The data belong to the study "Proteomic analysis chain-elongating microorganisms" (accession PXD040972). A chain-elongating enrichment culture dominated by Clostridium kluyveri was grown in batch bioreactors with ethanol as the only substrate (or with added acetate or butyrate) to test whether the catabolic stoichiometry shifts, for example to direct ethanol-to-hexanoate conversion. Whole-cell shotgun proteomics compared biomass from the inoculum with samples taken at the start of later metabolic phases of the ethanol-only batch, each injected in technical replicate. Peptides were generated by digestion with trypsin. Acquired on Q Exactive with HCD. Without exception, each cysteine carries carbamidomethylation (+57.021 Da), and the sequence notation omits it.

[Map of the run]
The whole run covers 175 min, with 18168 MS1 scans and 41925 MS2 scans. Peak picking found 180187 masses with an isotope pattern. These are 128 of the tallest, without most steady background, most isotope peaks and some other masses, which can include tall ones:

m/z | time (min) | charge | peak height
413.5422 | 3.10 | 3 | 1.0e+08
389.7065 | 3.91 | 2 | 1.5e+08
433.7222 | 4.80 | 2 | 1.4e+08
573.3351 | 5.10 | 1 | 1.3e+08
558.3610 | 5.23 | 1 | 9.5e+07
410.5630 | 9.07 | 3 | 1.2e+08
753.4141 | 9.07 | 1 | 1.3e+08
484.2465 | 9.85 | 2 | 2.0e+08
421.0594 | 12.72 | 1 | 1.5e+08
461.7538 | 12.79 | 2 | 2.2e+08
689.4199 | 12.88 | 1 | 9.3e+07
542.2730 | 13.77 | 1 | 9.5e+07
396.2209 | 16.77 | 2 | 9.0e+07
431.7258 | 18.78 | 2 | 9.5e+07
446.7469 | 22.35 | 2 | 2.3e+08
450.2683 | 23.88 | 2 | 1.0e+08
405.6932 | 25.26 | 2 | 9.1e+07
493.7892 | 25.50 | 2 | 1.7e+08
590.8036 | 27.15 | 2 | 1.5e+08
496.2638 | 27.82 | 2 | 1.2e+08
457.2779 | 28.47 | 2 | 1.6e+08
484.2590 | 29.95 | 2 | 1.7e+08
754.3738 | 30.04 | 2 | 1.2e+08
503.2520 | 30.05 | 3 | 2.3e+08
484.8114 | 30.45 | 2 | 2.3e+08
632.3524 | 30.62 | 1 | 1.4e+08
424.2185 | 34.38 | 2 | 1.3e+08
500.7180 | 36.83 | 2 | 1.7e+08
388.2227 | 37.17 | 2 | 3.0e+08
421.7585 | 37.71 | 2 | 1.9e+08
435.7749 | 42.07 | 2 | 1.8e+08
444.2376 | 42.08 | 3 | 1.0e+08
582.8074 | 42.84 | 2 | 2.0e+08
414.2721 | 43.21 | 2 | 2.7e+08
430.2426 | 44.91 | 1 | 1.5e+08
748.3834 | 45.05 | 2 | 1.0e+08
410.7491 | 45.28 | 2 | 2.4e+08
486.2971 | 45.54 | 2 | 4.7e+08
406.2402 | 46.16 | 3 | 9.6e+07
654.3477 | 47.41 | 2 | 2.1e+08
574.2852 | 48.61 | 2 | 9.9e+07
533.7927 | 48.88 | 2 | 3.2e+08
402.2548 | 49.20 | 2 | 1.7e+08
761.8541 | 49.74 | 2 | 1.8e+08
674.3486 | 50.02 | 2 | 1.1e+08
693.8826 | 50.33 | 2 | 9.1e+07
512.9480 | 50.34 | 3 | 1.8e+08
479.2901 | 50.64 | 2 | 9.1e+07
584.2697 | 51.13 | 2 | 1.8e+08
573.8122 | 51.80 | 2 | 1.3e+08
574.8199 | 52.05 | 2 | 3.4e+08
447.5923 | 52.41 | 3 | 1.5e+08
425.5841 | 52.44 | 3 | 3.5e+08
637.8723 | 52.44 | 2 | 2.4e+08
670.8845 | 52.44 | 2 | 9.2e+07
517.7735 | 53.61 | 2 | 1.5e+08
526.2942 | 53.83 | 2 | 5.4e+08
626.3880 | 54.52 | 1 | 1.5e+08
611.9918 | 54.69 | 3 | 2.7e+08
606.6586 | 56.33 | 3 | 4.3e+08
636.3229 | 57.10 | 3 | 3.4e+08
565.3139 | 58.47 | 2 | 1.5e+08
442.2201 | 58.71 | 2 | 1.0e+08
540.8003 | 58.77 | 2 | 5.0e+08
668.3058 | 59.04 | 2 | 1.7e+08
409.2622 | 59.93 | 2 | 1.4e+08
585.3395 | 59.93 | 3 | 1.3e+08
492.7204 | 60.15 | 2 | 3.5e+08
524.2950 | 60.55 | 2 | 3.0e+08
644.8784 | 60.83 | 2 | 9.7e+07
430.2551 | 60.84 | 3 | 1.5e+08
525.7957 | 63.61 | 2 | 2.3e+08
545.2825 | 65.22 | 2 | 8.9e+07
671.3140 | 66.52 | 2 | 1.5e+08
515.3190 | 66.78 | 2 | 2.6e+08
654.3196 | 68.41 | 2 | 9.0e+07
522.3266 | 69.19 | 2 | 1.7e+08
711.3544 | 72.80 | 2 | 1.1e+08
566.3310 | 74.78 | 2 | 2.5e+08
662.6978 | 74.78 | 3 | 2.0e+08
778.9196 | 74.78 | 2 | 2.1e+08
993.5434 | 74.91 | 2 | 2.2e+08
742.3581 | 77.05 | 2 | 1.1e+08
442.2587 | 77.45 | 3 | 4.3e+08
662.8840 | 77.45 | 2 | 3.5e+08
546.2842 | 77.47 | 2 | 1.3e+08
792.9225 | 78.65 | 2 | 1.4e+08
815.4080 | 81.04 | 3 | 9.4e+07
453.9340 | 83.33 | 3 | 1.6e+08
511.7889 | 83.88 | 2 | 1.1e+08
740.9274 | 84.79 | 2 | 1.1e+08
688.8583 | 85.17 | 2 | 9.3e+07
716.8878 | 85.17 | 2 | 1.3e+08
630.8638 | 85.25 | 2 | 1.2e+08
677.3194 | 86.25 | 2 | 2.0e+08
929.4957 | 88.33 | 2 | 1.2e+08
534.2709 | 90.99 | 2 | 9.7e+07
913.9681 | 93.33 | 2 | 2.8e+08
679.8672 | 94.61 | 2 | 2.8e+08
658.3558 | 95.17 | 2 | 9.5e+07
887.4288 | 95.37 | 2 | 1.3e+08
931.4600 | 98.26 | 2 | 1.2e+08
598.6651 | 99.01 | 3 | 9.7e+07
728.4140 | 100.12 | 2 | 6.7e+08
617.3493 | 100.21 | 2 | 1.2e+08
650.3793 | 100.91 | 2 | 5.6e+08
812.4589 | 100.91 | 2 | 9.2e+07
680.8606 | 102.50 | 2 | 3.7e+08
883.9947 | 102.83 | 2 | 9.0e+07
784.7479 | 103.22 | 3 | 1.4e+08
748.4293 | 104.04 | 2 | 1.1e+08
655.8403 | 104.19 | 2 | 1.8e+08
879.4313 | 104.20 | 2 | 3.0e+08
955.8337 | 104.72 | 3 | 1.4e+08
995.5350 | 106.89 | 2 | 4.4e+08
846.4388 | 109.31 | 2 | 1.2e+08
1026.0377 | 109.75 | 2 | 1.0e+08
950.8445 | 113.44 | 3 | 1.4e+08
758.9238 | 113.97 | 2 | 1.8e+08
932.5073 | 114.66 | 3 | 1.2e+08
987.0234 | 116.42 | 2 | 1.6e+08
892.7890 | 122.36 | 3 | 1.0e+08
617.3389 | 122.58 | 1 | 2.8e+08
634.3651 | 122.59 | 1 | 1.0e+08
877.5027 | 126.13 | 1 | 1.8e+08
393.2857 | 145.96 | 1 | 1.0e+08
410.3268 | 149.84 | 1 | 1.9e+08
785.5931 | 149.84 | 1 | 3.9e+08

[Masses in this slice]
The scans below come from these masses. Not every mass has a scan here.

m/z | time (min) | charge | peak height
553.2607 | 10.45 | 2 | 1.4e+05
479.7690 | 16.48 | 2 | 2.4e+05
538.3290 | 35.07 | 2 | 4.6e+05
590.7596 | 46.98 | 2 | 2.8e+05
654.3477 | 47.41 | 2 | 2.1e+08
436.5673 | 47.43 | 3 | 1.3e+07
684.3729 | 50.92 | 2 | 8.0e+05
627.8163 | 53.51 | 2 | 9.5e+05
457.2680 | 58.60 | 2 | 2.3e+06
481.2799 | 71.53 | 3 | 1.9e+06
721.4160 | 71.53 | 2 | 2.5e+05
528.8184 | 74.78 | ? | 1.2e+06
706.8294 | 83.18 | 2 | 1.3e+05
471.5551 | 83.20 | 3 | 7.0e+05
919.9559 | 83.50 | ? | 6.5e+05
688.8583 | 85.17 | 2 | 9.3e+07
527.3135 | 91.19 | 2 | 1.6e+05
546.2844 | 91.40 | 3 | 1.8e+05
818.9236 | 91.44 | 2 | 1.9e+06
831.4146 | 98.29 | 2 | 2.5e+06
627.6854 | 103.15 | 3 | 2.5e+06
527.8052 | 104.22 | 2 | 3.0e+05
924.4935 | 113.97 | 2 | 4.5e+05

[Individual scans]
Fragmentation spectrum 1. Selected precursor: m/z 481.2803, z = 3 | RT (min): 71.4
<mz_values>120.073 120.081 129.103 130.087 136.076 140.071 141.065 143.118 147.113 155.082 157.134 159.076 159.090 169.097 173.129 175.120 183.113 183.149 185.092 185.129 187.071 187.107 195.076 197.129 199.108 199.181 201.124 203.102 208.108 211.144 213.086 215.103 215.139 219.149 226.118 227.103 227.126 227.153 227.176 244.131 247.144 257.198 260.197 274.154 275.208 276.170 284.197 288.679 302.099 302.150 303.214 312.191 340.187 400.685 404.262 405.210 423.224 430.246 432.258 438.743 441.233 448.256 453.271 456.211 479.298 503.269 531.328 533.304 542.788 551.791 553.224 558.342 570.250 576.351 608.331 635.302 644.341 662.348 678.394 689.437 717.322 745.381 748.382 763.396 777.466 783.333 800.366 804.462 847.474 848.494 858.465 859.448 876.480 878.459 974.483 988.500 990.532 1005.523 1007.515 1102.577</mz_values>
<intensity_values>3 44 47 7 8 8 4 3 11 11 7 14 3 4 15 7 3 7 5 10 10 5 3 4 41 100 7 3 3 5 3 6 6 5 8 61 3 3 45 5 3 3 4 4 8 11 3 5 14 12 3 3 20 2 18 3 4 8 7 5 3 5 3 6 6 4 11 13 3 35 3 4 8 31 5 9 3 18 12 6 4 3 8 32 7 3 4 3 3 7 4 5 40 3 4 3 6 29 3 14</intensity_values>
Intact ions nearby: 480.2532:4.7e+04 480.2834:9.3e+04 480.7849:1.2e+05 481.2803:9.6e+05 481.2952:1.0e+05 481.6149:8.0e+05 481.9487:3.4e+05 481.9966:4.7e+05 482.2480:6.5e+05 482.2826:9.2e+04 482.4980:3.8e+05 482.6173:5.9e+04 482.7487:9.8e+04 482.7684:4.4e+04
Peak annotations:
y1	147.113
y2	303.214
y3	404.262
y4	533.304
y5	662.348
y6	763.396
y7	876.480
y7^2	438.743
y8	1005.523
y8^2	503.269
y9	1102.577
y9^2	551.791
y10^2	608.331
b2	227.176
y1-H2O	129.103
y1-NH3	130.087
y5-H2O	644.341
y6-H2O	745.381
y7-H2O	858.465
y7-NH3	859.448
y8-NH3	988.500
y9-H2O^2	542.788
a2	199.181
int(IPE)	340.187
int(PELT)	441.233
int(IIPE)	453.271
Best match: LIIPELTEETRK
Certainty: firm, 99%
Lower-ranked matches: none

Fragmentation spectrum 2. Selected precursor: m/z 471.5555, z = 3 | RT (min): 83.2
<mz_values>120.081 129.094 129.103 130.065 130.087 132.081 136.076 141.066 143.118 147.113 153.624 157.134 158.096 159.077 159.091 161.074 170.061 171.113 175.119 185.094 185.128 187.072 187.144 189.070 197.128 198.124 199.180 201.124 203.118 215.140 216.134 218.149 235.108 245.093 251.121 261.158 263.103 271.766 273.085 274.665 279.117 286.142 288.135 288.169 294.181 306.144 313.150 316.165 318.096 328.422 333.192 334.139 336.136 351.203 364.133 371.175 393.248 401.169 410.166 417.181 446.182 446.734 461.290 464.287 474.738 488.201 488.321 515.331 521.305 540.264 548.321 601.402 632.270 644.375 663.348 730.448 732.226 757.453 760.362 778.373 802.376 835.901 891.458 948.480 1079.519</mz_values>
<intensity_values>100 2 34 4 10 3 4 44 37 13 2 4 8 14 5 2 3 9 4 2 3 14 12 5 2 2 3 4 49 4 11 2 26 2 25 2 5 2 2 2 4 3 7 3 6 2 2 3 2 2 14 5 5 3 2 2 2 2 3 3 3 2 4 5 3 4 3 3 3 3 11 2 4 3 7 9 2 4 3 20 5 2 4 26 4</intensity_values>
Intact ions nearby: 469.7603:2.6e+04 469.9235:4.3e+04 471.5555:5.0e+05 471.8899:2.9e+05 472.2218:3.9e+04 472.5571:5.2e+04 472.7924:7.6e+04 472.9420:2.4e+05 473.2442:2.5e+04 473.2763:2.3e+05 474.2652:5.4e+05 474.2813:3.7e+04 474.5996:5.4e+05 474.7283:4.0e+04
Peak annotations:
y1	147.113
y2	333.192
y3	461.290
y4	548.321
y4^2	274.665
y5	663.348
y6	778.373
y7	891.458
y8	948.480
y8^2	474.738
y9	1079.519
y9^2	540.264
b2	187.072
b3	334.139
y1-H2O	129.103
y1-NH3	130.087
y2-NH3	316.165
y6-H2O	760.362
a2	159.077
a3	306.144
int(GLD)	286.142
int(DDS)	318.096
int(FMG)	336.136
int(GLDD)	401.169
int(MGLD)	417.181
Imm-F	120.081
Imm-W	159.091
Best match: ADFMGLDDSKWK
Certainty: firm, 99%
Lower-ranked matches: none

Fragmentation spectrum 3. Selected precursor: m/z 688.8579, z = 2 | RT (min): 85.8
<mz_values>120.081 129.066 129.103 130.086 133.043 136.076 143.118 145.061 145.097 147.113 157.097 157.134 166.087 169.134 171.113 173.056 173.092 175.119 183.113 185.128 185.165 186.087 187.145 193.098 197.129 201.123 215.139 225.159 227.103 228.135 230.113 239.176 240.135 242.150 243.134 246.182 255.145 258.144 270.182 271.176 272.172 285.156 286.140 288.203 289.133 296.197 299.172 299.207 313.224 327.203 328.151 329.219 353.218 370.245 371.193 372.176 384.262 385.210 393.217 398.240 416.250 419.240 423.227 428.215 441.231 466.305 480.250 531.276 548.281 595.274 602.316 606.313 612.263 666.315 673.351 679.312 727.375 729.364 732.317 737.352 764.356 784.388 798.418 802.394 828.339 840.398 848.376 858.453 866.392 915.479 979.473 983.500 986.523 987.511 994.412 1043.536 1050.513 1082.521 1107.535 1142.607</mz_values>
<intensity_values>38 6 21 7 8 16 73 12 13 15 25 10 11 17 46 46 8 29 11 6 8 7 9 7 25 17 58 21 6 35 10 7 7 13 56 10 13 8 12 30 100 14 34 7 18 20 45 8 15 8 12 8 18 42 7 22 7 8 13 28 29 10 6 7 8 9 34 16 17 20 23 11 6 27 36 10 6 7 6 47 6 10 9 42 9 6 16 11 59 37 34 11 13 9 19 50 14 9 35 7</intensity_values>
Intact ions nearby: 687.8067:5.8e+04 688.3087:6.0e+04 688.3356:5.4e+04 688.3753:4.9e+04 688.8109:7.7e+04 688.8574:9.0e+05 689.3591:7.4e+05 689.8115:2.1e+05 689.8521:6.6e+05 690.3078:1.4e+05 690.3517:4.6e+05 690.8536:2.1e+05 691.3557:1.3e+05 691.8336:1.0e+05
Peak annotations:
y1	147.113
y2	246.182
y3	393.217
y4	480.250
y5	595.274
y6	666.315
y7	737.352
y8	866.392
y9	979.473
y10	1050.513
y11	1107.535
b2	171.113
b3	270.182
b4	327.203
b5	398.240
y1-H2O	129.103
y1-NH3	130.086
y3-CH4SO	329.219
y4-CH4SO	416.250
y5-CH4SO	531.276
y6-CH4SO	602.316
y7-CH4SO	673.351
y8-CH4SO	802.394
y8-H2O	848.376
y9-CH4SO	915.479
y11-CH4SO	1043.536
y12-CH4SO	1142.607
a2	143.118
a4	299.207
a5	370.245
int(VGA)	228.135
int(GAI)	242.150
int(GAIE)	371.193
int(AIEA)	385.210
Best match: GLVGAIEAADSM[+15.9949]VK
Certainty: firm, 99%
Lower-ranked matches: none

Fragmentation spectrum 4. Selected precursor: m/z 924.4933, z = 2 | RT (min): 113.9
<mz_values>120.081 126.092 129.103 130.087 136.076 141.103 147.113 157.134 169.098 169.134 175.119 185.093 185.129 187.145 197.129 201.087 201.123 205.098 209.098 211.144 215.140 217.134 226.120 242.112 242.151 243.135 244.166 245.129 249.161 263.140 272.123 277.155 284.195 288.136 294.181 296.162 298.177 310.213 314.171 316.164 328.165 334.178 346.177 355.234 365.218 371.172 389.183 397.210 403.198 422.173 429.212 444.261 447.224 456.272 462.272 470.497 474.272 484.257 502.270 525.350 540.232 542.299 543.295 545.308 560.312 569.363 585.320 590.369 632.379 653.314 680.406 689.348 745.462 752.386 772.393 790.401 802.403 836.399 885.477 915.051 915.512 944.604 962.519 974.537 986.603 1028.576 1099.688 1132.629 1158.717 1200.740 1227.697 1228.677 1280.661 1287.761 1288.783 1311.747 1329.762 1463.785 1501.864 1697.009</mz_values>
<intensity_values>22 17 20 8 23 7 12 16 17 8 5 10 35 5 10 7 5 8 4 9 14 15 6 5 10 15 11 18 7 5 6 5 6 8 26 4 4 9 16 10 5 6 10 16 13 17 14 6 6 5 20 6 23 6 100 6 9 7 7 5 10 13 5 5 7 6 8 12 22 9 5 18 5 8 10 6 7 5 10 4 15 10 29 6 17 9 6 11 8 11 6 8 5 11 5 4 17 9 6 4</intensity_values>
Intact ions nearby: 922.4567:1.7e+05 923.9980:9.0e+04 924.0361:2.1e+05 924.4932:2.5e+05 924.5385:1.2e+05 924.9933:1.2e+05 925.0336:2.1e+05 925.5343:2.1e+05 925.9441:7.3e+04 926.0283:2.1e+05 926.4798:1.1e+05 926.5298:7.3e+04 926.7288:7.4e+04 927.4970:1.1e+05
Peak annotations:
y1	147.113
y4	540.232
y5	653.314
y6	752.386
y8	962.519
y10	1132.629
y13	1463.785
b2	185.129
b3	314.171
y1-H2O	129.103
y1-NH3	130.087
b3-H2O	296.162
a2	157.134
Imm-F	120.081
Imm-Y	136.076
Best match: LAEAPSFGLPIVLYDDK
Certainty: firm, 98%
Lower-ranked matches: none

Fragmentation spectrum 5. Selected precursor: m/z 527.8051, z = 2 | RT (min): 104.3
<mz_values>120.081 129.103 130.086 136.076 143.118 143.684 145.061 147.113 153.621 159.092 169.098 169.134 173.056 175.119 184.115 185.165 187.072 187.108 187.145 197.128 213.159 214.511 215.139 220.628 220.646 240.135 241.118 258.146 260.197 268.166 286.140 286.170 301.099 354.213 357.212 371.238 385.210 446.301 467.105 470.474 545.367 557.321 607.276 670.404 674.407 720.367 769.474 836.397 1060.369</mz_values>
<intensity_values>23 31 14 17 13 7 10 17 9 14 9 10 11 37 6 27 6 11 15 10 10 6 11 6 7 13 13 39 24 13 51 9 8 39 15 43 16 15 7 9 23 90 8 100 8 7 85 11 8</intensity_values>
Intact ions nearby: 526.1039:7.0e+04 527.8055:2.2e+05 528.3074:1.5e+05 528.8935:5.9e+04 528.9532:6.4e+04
Peak annotations:
y1	175.119
y3	371.238
y4	557.321
y5	670.404
y6	769.474
b2	173.056
b3	286.140
b4	385.210
y3-NH3	354.213
a2	145.061
a3	258.146
a4	357.212
int(PV-CO)	169.134
int(IV-CO)	185.165
int(PV)	197.128
int(IV)	213.159
Imm-W	159.092
Best match: N[+0.9840]GIVLWPVR
Certainty: firm, 98%
Lower-ranked matches: none

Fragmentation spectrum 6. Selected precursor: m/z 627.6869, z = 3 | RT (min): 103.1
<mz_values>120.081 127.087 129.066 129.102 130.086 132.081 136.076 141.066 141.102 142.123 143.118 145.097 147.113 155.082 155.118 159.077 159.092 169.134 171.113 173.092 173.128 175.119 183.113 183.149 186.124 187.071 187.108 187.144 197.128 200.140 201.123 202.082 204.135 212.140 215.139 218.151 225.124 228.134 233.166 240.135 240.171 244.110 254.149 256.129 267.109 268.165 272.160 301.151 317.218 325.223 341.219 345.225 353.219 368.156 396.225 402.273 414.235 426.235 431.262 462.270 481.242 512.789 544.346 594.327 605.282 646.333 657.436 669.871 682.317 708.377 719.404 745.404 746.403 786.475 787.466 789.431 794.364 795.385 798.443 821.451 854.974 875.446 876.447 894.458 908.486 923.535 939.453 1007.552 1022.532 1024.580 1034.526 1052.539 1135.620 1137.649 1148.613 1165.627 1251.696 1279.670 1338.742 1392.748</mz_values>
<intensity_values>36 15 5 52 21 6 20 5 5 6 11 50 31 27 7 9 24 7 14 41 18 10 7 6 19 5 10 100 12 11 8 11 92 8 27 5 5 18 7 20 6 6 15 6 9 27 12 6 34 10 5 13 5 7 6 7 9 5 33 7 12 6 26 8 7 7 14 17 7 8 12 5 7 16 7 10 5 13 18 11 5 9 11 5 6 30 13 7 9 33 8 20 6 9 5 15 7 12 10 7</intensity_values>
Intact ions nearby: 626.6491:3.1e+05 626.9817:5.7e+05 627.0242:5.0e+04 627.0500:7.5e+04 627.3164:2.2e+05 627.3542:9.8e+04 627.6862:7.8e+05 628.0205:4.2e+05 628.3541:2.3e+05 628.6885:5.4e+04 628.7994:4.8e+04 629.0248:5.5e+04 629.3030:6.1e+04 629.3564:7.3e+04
Peak annotations:
y1	147.113
y2	204.135
y3	317.218
y4	431.262
y5	544.346
y6	657.436
y7	786.475
y8	923.535
y8^2	462.270
y9	1024.580
y9^2	512.789
y10	1137.649
y11	1251.696
y12	1338.742
y12^2	669.871
y13^2	719.404
y15^2	798.443
y16^2	854.974
b2	173.092
y1-H2O	129.102
y1-NH3	130.086
y2-H2O	186.124
y2-NH3	187.108
y4-NH3	414.235
y9-NH3	1007.552
y15-H2O^2	789.431
b2-H2O	155.082
b3-H2O	268.165
b5-H2O	426.235
a2	145.097
int(GT-H2O)	141.066
int(IG-CO)	143.118
int(GT)	159.077
int(IG)	171.113
int(TV-CO)	173.128
int(TV-H2O)	183.113
int(TI-CO)	187.144
int(TI-H2O)	197.128
int(NL-CO)	200.140
int(TV)	201.123
int(SN)	202.082
int(TI)	215.139
int(NL)	228.134
int(TIG-H2O)	254.149
int(HE)	267.109
int(TIG)	272.160
int(VSN)	301.151
int(IIN)	341.219
int(THE)	368.156
int(LTHE)	481.242
Best match: ATIGTVSNLTHEIINIGK
Certainty: firm, 99%
Lower-ranked matches: none

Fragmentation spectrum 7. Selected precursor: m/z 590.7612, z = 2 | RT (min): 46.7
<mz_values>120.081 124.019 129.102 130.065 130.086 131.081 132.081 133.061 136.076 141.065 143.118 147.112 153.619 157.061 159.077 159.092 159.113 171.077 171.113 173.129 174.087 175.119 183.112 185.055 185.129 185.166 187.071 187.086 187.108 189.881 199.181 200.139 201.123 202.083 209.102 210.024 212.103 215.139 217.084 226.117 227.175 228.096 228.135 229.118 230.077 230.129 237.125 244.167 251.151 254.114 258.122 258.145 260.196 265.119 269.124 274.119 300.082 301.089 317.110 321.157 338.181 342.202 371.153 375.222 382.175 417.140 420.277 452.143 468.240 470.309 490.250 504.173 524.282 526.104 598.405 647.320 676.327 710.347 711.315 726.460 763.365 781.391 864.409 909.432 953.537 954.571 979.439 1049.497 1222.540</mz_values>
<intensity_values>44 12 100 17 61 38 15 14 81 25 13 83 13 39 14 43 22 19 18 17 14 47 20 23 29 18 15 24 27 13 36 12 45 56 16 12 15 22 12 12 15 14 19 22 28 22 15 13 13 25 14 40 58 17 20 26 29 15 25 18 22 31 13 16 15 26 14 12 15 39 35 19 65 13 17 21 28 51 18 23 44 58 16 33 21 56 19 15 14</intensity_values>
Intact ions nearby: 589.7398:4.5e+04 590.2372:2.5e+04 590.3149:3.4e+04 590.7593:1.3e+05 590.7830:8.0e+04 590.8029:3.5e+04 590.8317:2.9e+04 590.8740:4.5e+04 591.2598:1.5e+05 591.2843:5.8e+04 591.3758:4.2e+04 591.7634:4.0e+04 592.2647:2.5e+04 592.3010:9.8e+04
Peak annotations:
y1	147.112
y2	260.196
y3	375.222
y4	490.250
y5	676.327
y6	763.365
y7	864.409
y8	979.439
b2	202.083
b3	317.110
y1-H2O	129.102
y1-NH3	130.086
b2-NH3	185.055
b3-NH3	300.082
a2	174.087
int(WDD)	417.140
int(SWDD)	504.173
Imm-W	159.092
Best match: SNDTSWDDIK
Certainty: firm, 99%
Lower-ranked matches: none

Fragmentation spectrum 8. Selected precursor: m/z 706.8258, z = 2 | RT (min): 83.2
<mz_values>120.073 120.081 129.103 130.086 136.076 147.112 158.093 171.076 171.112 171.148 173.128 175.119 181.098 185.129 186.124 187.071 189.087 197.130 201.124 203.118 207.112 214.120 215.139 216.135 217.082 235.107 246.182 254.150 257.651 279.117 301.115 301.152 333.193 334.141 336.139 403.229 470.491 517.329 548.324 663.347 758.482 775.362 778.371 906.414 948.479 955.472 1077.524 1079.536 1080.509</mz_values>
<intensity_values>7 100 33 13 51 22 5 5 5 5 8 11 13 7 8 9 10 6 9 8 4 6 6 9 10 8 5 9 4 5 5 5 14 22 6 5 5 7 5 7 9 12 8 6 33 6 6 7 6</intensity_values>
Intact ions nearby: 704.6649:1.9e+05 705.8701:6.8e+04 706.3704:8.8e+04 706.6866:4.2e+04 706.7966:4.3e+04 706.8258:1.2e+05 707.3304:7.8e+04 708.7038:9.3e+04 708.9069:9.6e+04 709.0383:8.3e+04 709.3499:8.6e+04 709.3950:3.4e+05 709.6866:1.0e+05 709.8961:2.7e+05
Same neutral mass as scan 2, at another charge and at about the same time. Recurring here: that scan's b2, b3, y1, y2, y4, y5, y6 and y8.
Peak annotations:
y1	147.112
y2	333.193
y4	548.324
y5	663.347
y6	778.371
y8	948.479
b2	187.071
b3	334.141
y1-H2O	129.103
y1-NH3	130.086
int(GL)	171.112
int(SK)	216.135
int(FM)	279.117
int(FMG)	336.139
Imm-F	120.081
Best match: ADFMGLDDSKWK
Certainty: firm, 99%
Lower-ranked matches: none

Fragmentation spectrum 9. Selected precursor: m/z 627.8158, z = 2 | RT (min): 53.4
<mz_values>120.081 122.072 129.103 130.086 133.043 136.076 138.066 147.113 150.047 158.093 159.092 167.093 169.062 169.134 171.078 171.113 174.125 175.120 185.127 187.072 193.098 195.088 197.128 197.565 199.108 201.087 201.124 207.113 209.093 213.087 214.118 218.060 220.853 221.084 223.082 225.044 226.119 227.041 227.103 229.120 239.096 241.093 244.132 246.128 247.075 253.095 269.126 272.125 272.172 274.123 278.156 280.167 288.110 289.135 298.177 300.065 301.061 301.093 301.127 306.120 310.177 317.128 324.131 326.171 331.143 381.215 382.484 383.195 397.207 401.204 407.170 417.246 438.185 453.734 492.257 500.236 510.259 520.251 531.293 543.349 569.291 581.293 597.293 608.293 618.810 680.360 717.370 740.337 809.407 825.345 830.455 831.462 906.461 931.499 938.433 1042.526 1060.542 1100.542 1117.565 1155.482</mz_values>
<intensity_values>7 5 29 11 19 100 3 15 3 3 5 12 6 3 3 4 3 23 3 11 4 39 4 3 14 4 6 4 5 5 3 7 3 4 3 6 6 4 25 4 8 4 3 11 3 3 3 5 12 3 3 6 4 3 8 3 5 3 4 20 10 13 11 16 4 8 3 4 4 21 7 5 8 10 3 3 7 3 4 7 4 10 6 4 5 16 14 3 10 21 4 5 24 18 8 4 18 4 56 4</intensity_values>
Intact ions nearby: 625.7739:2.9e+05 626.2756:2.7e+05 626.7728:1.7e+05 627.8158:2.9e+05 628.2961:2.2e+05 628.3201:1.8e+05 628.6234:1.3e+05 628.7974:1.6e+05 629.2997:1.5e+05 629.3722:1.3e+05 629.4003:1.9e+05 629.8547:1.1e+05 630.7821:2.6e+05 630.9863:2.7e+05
Peak annotations:
y1	175.120
y3	417.246
y4	531.293
y5	717.370
y6	830.455
y7	931.499
y8	1060.542
y9	1117.565
b2	195.088
b3	324.131
y1-NH3	158.093
y8-H2O	1042.526
y9-NH3	1100.542
b3-H2O	306.120
b4-H2O	407.170
b5-H2O	520.251
a2	167.093
parent-H2O^2	618.810
int(GETI)	401.204
Imm-W	159.092
y6+i	831.462
Best match: HGETIWNIER
Certainty: firm, 99%
Lower-ranked matches: none
Likely co-fragmented peptide: EGYPEVAEAYK, 2+, precursor 628.30. Ions: y1 147.113, b2 187.072, y2 310.177, y3 381.215, y4 510.259, y5 581.293, y6 680.360, y7 809.407, y8 906.461

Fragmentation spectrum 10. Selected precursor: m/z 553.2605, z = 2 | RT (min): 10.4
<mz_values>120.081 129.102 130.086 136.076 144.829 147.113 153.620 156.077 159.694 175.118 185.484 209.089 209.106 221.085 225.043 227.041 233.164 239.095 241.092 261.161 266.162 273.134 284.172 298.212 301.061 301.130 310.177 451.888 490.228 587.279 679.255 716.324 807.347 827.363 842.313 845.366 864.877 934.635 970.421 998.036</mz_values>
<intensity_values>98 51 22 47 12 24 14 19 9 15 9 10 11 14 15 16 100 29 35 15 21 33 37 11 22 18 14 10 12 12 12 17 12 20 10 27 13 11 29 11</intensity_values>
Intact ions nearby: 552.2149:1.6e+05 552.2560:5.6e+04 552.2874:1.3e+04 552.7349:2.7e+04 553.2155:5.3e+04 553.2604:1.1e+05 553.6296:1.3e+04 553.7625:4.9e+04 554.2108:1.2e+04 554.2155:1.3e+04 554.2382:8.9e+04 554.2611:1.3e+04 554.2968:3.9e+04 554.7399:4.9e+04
Peak annotations:
y1	147.113
y2	284.172
y5	587.279
y6	716.324
y7	845.366
b2	261.161
y1-H2O	129.102
y1-NH3	130.086
y2-H2O	266.162
y7-H2O	827.363
a2	233.164
Imm-F	120.081
Best match: FIEETSDHK
Certainty: good, 90%
Lower-ranked matches: none

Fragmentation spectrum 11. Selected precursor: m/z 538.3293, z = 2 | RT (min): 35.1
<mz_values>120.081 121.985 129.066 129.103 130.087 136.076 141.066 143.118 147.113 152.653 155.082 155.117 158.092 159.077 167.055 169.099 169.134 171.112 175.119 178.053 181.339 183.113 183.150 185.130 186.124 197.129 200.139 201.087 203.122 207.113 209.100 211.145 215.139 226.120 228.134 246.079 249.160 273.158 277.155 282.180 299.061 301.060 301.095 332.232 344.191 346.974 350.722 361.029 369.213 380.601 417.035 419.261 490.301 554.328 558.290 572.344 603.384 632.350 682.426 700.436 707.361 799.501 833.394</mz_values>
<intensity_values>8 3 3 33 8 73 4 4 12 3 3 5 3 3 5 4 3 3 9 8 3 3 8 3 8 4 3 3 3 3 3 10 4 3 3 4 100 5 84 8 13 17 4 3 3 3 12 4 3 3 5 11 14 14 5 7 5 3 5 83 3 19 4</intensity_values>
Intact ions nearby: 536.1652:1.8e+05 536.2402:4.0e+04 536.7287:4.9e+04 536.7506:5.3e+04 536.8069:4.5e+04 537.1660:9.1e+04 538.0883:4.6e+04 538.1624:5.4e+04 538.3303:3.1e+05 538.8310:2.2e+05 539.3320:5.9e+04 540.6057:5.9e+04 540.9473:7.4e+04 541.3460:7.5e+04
Peak annotations:
y1	147.113
y3	332.232
y4	419.261
y5	490.301
y6	603.384
y7	700.436
y7^2	350.722
y8	799.501
b2	277.155
y1-H2O	129.103
y1-NH3	130.087
y7-H2O	682.426
a2	249.160
int(AS-H2O)	141.066
int(AS)	159.077
int(VP-CO)	169.134
int(PL-CO)	183.150
int(LA)	185.130
int(GK)	186.124
int(VP)	197.129
int(PL)	211.145
int(SGK)	273.158
int(PLA)	282.180
int(ASGK)	344.191
int(PLAS)	369.213
int(PLASGK)	554.328
Imm-Y	136.076
Best match: YLVPLASGKK
Certainty: firm, 99%
Lower-ranked matches: none

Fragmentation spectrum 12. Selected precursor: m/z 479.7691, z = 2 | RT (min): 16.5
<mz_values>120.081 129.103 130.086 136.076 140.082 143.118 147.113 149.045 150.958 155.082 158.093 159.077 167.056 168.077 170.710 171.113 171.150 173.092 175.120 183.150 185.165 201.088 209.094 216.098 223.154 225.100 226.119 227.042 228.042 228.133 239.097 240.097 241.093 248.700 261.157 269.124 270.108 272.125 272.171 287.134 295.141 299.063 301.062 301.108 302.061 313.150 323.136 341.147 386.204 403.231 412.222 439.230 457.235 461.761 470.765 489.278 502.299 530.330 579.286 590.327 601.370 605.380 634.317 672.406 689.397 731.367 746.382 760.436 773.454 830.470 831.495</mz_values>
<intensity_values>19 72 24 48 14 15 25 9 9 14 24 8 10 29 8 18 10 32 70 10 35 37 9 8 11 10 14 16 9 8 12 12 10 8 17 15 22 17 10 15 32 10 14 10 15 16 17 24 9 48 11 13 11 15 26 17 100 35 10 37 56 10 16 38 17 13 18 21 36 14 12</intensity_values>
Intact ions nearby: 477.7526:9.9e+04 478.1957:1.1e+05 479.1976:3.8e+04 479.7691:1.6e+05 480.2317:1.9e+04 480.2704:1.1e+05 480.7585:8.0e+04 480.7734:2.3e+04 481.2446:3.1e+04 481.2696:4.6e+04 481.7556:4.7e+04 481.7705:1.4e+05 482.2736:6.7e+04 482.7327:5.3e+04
Peak annotations:
y1	175.120
y3	403.231
y4	502.299
y5	601.370
y6	672.406
y7	773.454
y8	830.470
b3	287.134
b5	457.235
y3-NH3	386.204
b2-H2O	168.077
b3-H2O	269.124
b3-NH3	270.108
b4-NH3	341.147
b5-H2O	439.230
a2	158.093
parent-H2O^2	470.765
Best match: QGTAVVVER
Certainty: firm, 99%
Lower-ranked matches: none

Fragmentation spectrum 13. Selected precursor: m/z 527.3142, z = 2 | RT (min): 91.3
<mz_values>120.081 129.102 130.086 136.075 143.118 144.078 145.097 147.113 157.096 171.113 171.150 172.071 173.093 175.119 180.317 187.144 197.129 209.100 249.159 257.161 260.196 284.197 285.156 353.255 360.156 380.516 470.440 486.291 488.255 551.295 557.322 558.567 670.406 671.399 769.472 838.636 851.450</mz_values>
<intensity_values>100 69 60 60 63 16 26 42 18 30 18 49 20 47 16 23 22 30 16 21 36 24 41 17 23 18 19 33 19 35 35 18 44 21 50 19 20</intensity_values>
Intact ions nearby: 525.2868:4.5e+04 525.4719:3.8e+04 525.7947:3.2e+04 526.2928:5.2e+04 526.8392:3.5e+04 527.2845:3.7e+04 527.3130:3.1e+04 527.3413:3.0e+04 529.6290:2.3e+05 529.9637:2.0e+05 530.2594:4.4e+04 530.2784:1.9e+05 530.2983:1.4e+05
Compared with scan 5, this peptide measures about 0.98 Da lighter. Recurring here: that scan's y1, y4, y5 and y6. Moved by the same mass: scan 5's b2 to 172.071, b3 to 285.156.
Peak annotations:
y1	175.119
y4	557.322
y5	670.406
y6	769.472
b2	172.071
b3	285.156
a2	144.078
a3	257.161
Best match: NGIVLWPVR
Certainty: good, 90%
Lower-ranked matches: none

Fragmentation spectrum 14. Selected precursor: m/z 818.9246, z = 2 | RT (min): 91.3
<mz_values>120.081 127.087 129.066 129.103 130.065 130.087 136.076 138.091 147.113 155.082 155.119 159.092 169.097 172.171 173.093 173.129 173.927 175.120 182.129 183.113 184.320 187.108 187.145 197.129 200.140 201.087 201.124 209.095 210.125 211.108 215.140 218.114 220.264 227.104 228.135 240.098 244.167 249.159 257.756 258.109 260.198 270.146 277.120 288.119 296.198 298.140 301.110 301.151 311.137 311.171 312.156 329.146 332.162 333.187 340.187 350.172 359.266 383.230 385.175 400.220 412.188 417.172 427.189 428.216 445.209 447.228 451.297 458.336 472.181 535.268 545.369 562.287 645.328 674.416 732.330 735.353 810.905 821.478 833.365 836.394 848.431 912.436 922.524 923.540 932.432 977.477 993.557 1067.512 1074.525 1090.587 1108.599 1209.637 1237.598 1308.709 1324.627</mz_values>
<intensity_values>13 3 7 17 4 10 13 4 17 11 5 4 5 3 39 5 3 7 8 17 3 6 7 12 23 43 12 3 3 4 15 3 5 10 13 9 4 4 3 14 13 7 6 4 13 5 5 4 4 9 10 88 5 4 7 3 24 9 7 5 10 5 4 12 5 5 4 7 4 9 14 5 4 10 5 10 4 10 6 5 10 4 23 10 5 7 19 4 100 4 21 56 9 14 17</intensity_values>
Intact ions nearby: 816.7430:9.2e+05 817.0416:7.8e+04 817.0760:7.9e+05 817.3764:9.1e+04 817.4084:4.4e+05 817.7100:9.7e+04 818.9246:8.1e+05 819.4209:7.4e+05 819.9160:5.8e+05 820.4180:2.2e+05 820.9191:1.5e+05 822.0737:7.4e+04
Peak annotations:
y1	147.113
y2	260.198
y3	359.266
y4	458.336
y5	545.369
y6	674.416
y7	821.478
y8	922.524
y9	993.557
y10	1108.599
y11	1209.637
y12	1308.709
b2	201.087
b3	329.146
b4	428.216
y1-H2O	129.103
y1-NH3	130.087
y10-H2O	1090.587
b3-H2O	311.137
a2	173.093
a3	301.151
a4	400.220
int(SV-H2O)	169.097
int(VT-CO)	173.129
int(VT-H2O)	183.113
int(SV)	187.108
int(QV-CO)	200.140
int(VT)	201.124
int(QV)	228.135
int(EQ-H2O)	240.098
int(EQ)	258.109
int(FE)	277.120
int(TDA)	288.119
Imm-F	120.081
Best match: AEQVTDATFESVVLK
Certainty: firm, 99%
Lower-ranked matches: none
Likely co-fragmented peptide: LTVSYPEIAEMQTR, 2+, precursor 819.42. Ions: y1 175.120, b2 215.140, y4 535.268, y7 848.431, y8 977.477, y9 1074.525, y10 1237.598, y11 1324.627

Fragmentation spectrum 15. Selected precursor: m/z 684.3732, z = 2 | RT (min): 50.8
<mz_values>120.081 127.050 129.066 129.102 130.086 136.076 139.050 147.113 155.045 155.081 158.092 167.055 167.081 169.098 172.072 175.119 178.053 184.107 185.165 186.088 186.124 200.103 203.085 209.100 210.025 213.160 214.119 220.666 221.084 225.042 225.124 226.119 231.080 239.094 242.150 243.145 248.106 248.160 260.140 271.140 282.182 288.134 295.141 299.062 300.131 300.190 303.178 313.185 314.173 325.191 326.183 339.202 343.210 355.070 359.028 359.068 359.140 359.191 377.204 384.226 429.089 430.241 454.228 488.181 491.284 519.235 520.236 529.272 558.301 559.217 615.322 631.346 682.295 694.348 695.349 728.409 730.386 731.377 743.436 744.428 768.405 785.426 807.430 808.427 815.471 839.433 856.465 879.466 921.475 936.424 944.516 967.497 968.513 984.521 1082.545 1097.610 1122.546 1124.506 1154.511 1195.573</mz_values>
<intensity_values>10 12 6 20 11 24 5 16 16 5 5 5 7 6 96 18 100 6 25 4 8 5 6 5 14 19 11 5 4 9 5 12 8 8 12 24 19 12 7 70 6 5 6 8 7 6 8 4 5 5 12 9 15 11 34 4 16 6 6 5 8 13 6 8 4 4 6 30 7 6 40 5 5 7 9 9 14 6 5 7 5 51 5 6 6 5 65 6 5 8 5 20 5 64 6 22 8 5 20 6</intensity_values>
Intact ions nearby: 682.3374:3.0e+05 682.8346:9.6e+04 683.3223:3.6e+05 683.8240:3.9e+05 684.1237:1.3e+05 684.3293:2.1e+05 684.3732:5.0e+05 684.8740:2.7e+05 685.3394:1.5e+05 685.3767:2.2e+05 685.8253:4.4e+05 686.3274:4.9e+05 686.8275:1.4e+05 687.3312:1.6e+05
Peak annotations:
y1	175.119
y3	343.210
y4	430.241
y5	558.301
y6	615.322
y7	728.409
y8	785.426
y9	856.465
y10	984.521
y11	1097.610
b2	172.072
b3	271.140
b4	384.226
y1-NH3	158.092
y3-NH3	326.183
y8-NH3	768.405
y9-NH3	839.433
y10-NH3	967.497
b2-NH3	155.045
b10-NH3	921.475
a3	243.145
int(AG)	129.066
int(PA)	169.098
int(VI-CO)	185.165
int(GQ)	186.088
int(NV-CO)	186.124
int(QA)	200.103
int(VI)	213.160
int(NV)	214.119
int(IQ)	242.150
int(IQA)	313.185
Best match: GNVIQAGLGQSPAR
Certainty: firm, 99%
Lower-ranked matches: none

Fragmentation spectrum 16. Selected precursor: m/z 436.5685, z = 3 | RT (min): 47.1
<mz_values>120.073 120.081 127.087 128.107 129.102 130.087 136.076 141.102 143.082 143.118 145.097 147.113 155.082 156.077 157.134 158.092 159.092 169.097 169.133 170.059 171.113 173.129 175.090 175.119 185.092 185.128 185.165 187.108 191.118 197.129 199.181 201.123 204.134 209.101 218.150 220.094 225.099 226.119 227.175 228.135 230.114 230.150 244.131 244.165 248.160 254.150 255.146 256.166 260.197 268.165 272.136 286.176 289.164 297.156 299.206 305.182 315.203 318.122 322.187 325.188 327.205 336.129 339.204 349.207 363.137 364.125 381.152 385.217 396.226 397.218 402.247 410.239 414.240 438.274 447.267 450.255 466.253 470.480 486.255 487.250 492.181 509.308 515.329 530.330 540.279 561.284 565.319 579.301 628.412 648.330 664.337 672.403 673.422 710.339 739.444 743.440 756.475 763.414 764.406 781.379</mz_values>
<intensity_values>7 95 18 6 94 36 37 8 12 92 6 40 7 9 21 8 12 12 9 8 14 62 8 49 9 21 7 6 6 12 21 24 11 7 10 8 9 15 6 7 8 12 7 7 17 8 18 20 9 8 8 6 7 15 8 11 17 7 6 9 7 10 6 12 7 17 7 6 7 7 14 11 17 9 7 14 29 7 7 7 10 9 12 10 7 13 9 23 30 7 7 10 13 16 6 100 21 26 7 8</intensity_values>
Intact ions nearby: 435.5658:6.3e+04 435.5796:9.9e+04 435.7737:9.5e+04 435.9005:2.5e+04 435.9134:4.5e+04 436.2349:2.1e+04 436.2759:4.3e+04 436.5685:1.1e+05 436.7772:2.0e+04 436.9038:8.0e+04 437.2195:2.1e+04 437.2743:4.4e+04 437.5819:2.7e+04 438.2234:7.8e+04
Peak annotations:
y1	147.113
y2	248.160
y3	349.207
y4	450.255
y5	579.301
y6	710.339
y7	781.379
b2	185.128
b3	256.166
b4	327.205
y1-H2O	129.102
y1-NH3	130.087
y2-H2O	230.150
y5-H2O	561.284
b5-H2O	410.239
b6-H2O	509.308
a2	157.134
a4	299.206
Best match: LAAATVAMETTTK
Certainty: firm, 99%
Lower-ranked matches: none

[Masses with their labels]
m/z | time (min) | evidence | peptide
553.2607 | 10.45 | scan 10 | FIEETSDHK
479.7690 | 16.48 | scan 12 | QGTAVVVER
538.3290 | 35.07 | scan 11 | YLVPLASGKK
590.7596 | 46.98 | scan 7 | SNDTSWDDIK
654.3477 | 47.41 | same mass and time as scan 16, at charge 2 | LAAATVAMETTTK
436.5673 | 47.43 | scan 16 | LAAATVAMETTTK
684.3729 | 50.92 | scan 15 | GNVIQAGLGQSPAR
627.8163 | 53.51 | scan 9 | HGETIWNIER
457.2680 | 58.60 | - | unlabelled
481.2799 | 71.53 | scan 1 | LIIPELTEETRK
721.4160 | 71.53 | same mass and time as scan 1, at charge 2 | LIIPELTEETRK
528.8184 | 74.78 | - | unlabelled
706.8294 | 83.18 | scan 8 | ADFMGLDDSKWK
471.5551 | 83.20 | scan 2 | ADFMGLDDSKWK
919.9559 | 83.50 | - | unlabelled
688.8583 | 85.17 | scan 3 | GLVGAIEAADSM[+15.9949]VK
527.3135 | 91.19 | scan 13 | NGIVLWPVR
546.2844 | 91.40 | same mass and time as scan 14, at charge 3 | AEQVTDATFESVVLK
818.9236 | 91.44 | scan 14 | AEQVTDATFESVVLK
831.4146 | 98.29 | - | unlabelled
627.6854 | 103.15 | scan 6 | ATIGTVSNLTHEIINIGK
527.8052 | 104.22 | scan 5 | N[+0.9840]GIVLWPVR
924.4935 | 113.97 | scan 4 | LAEAPSFGLPIVLYDDK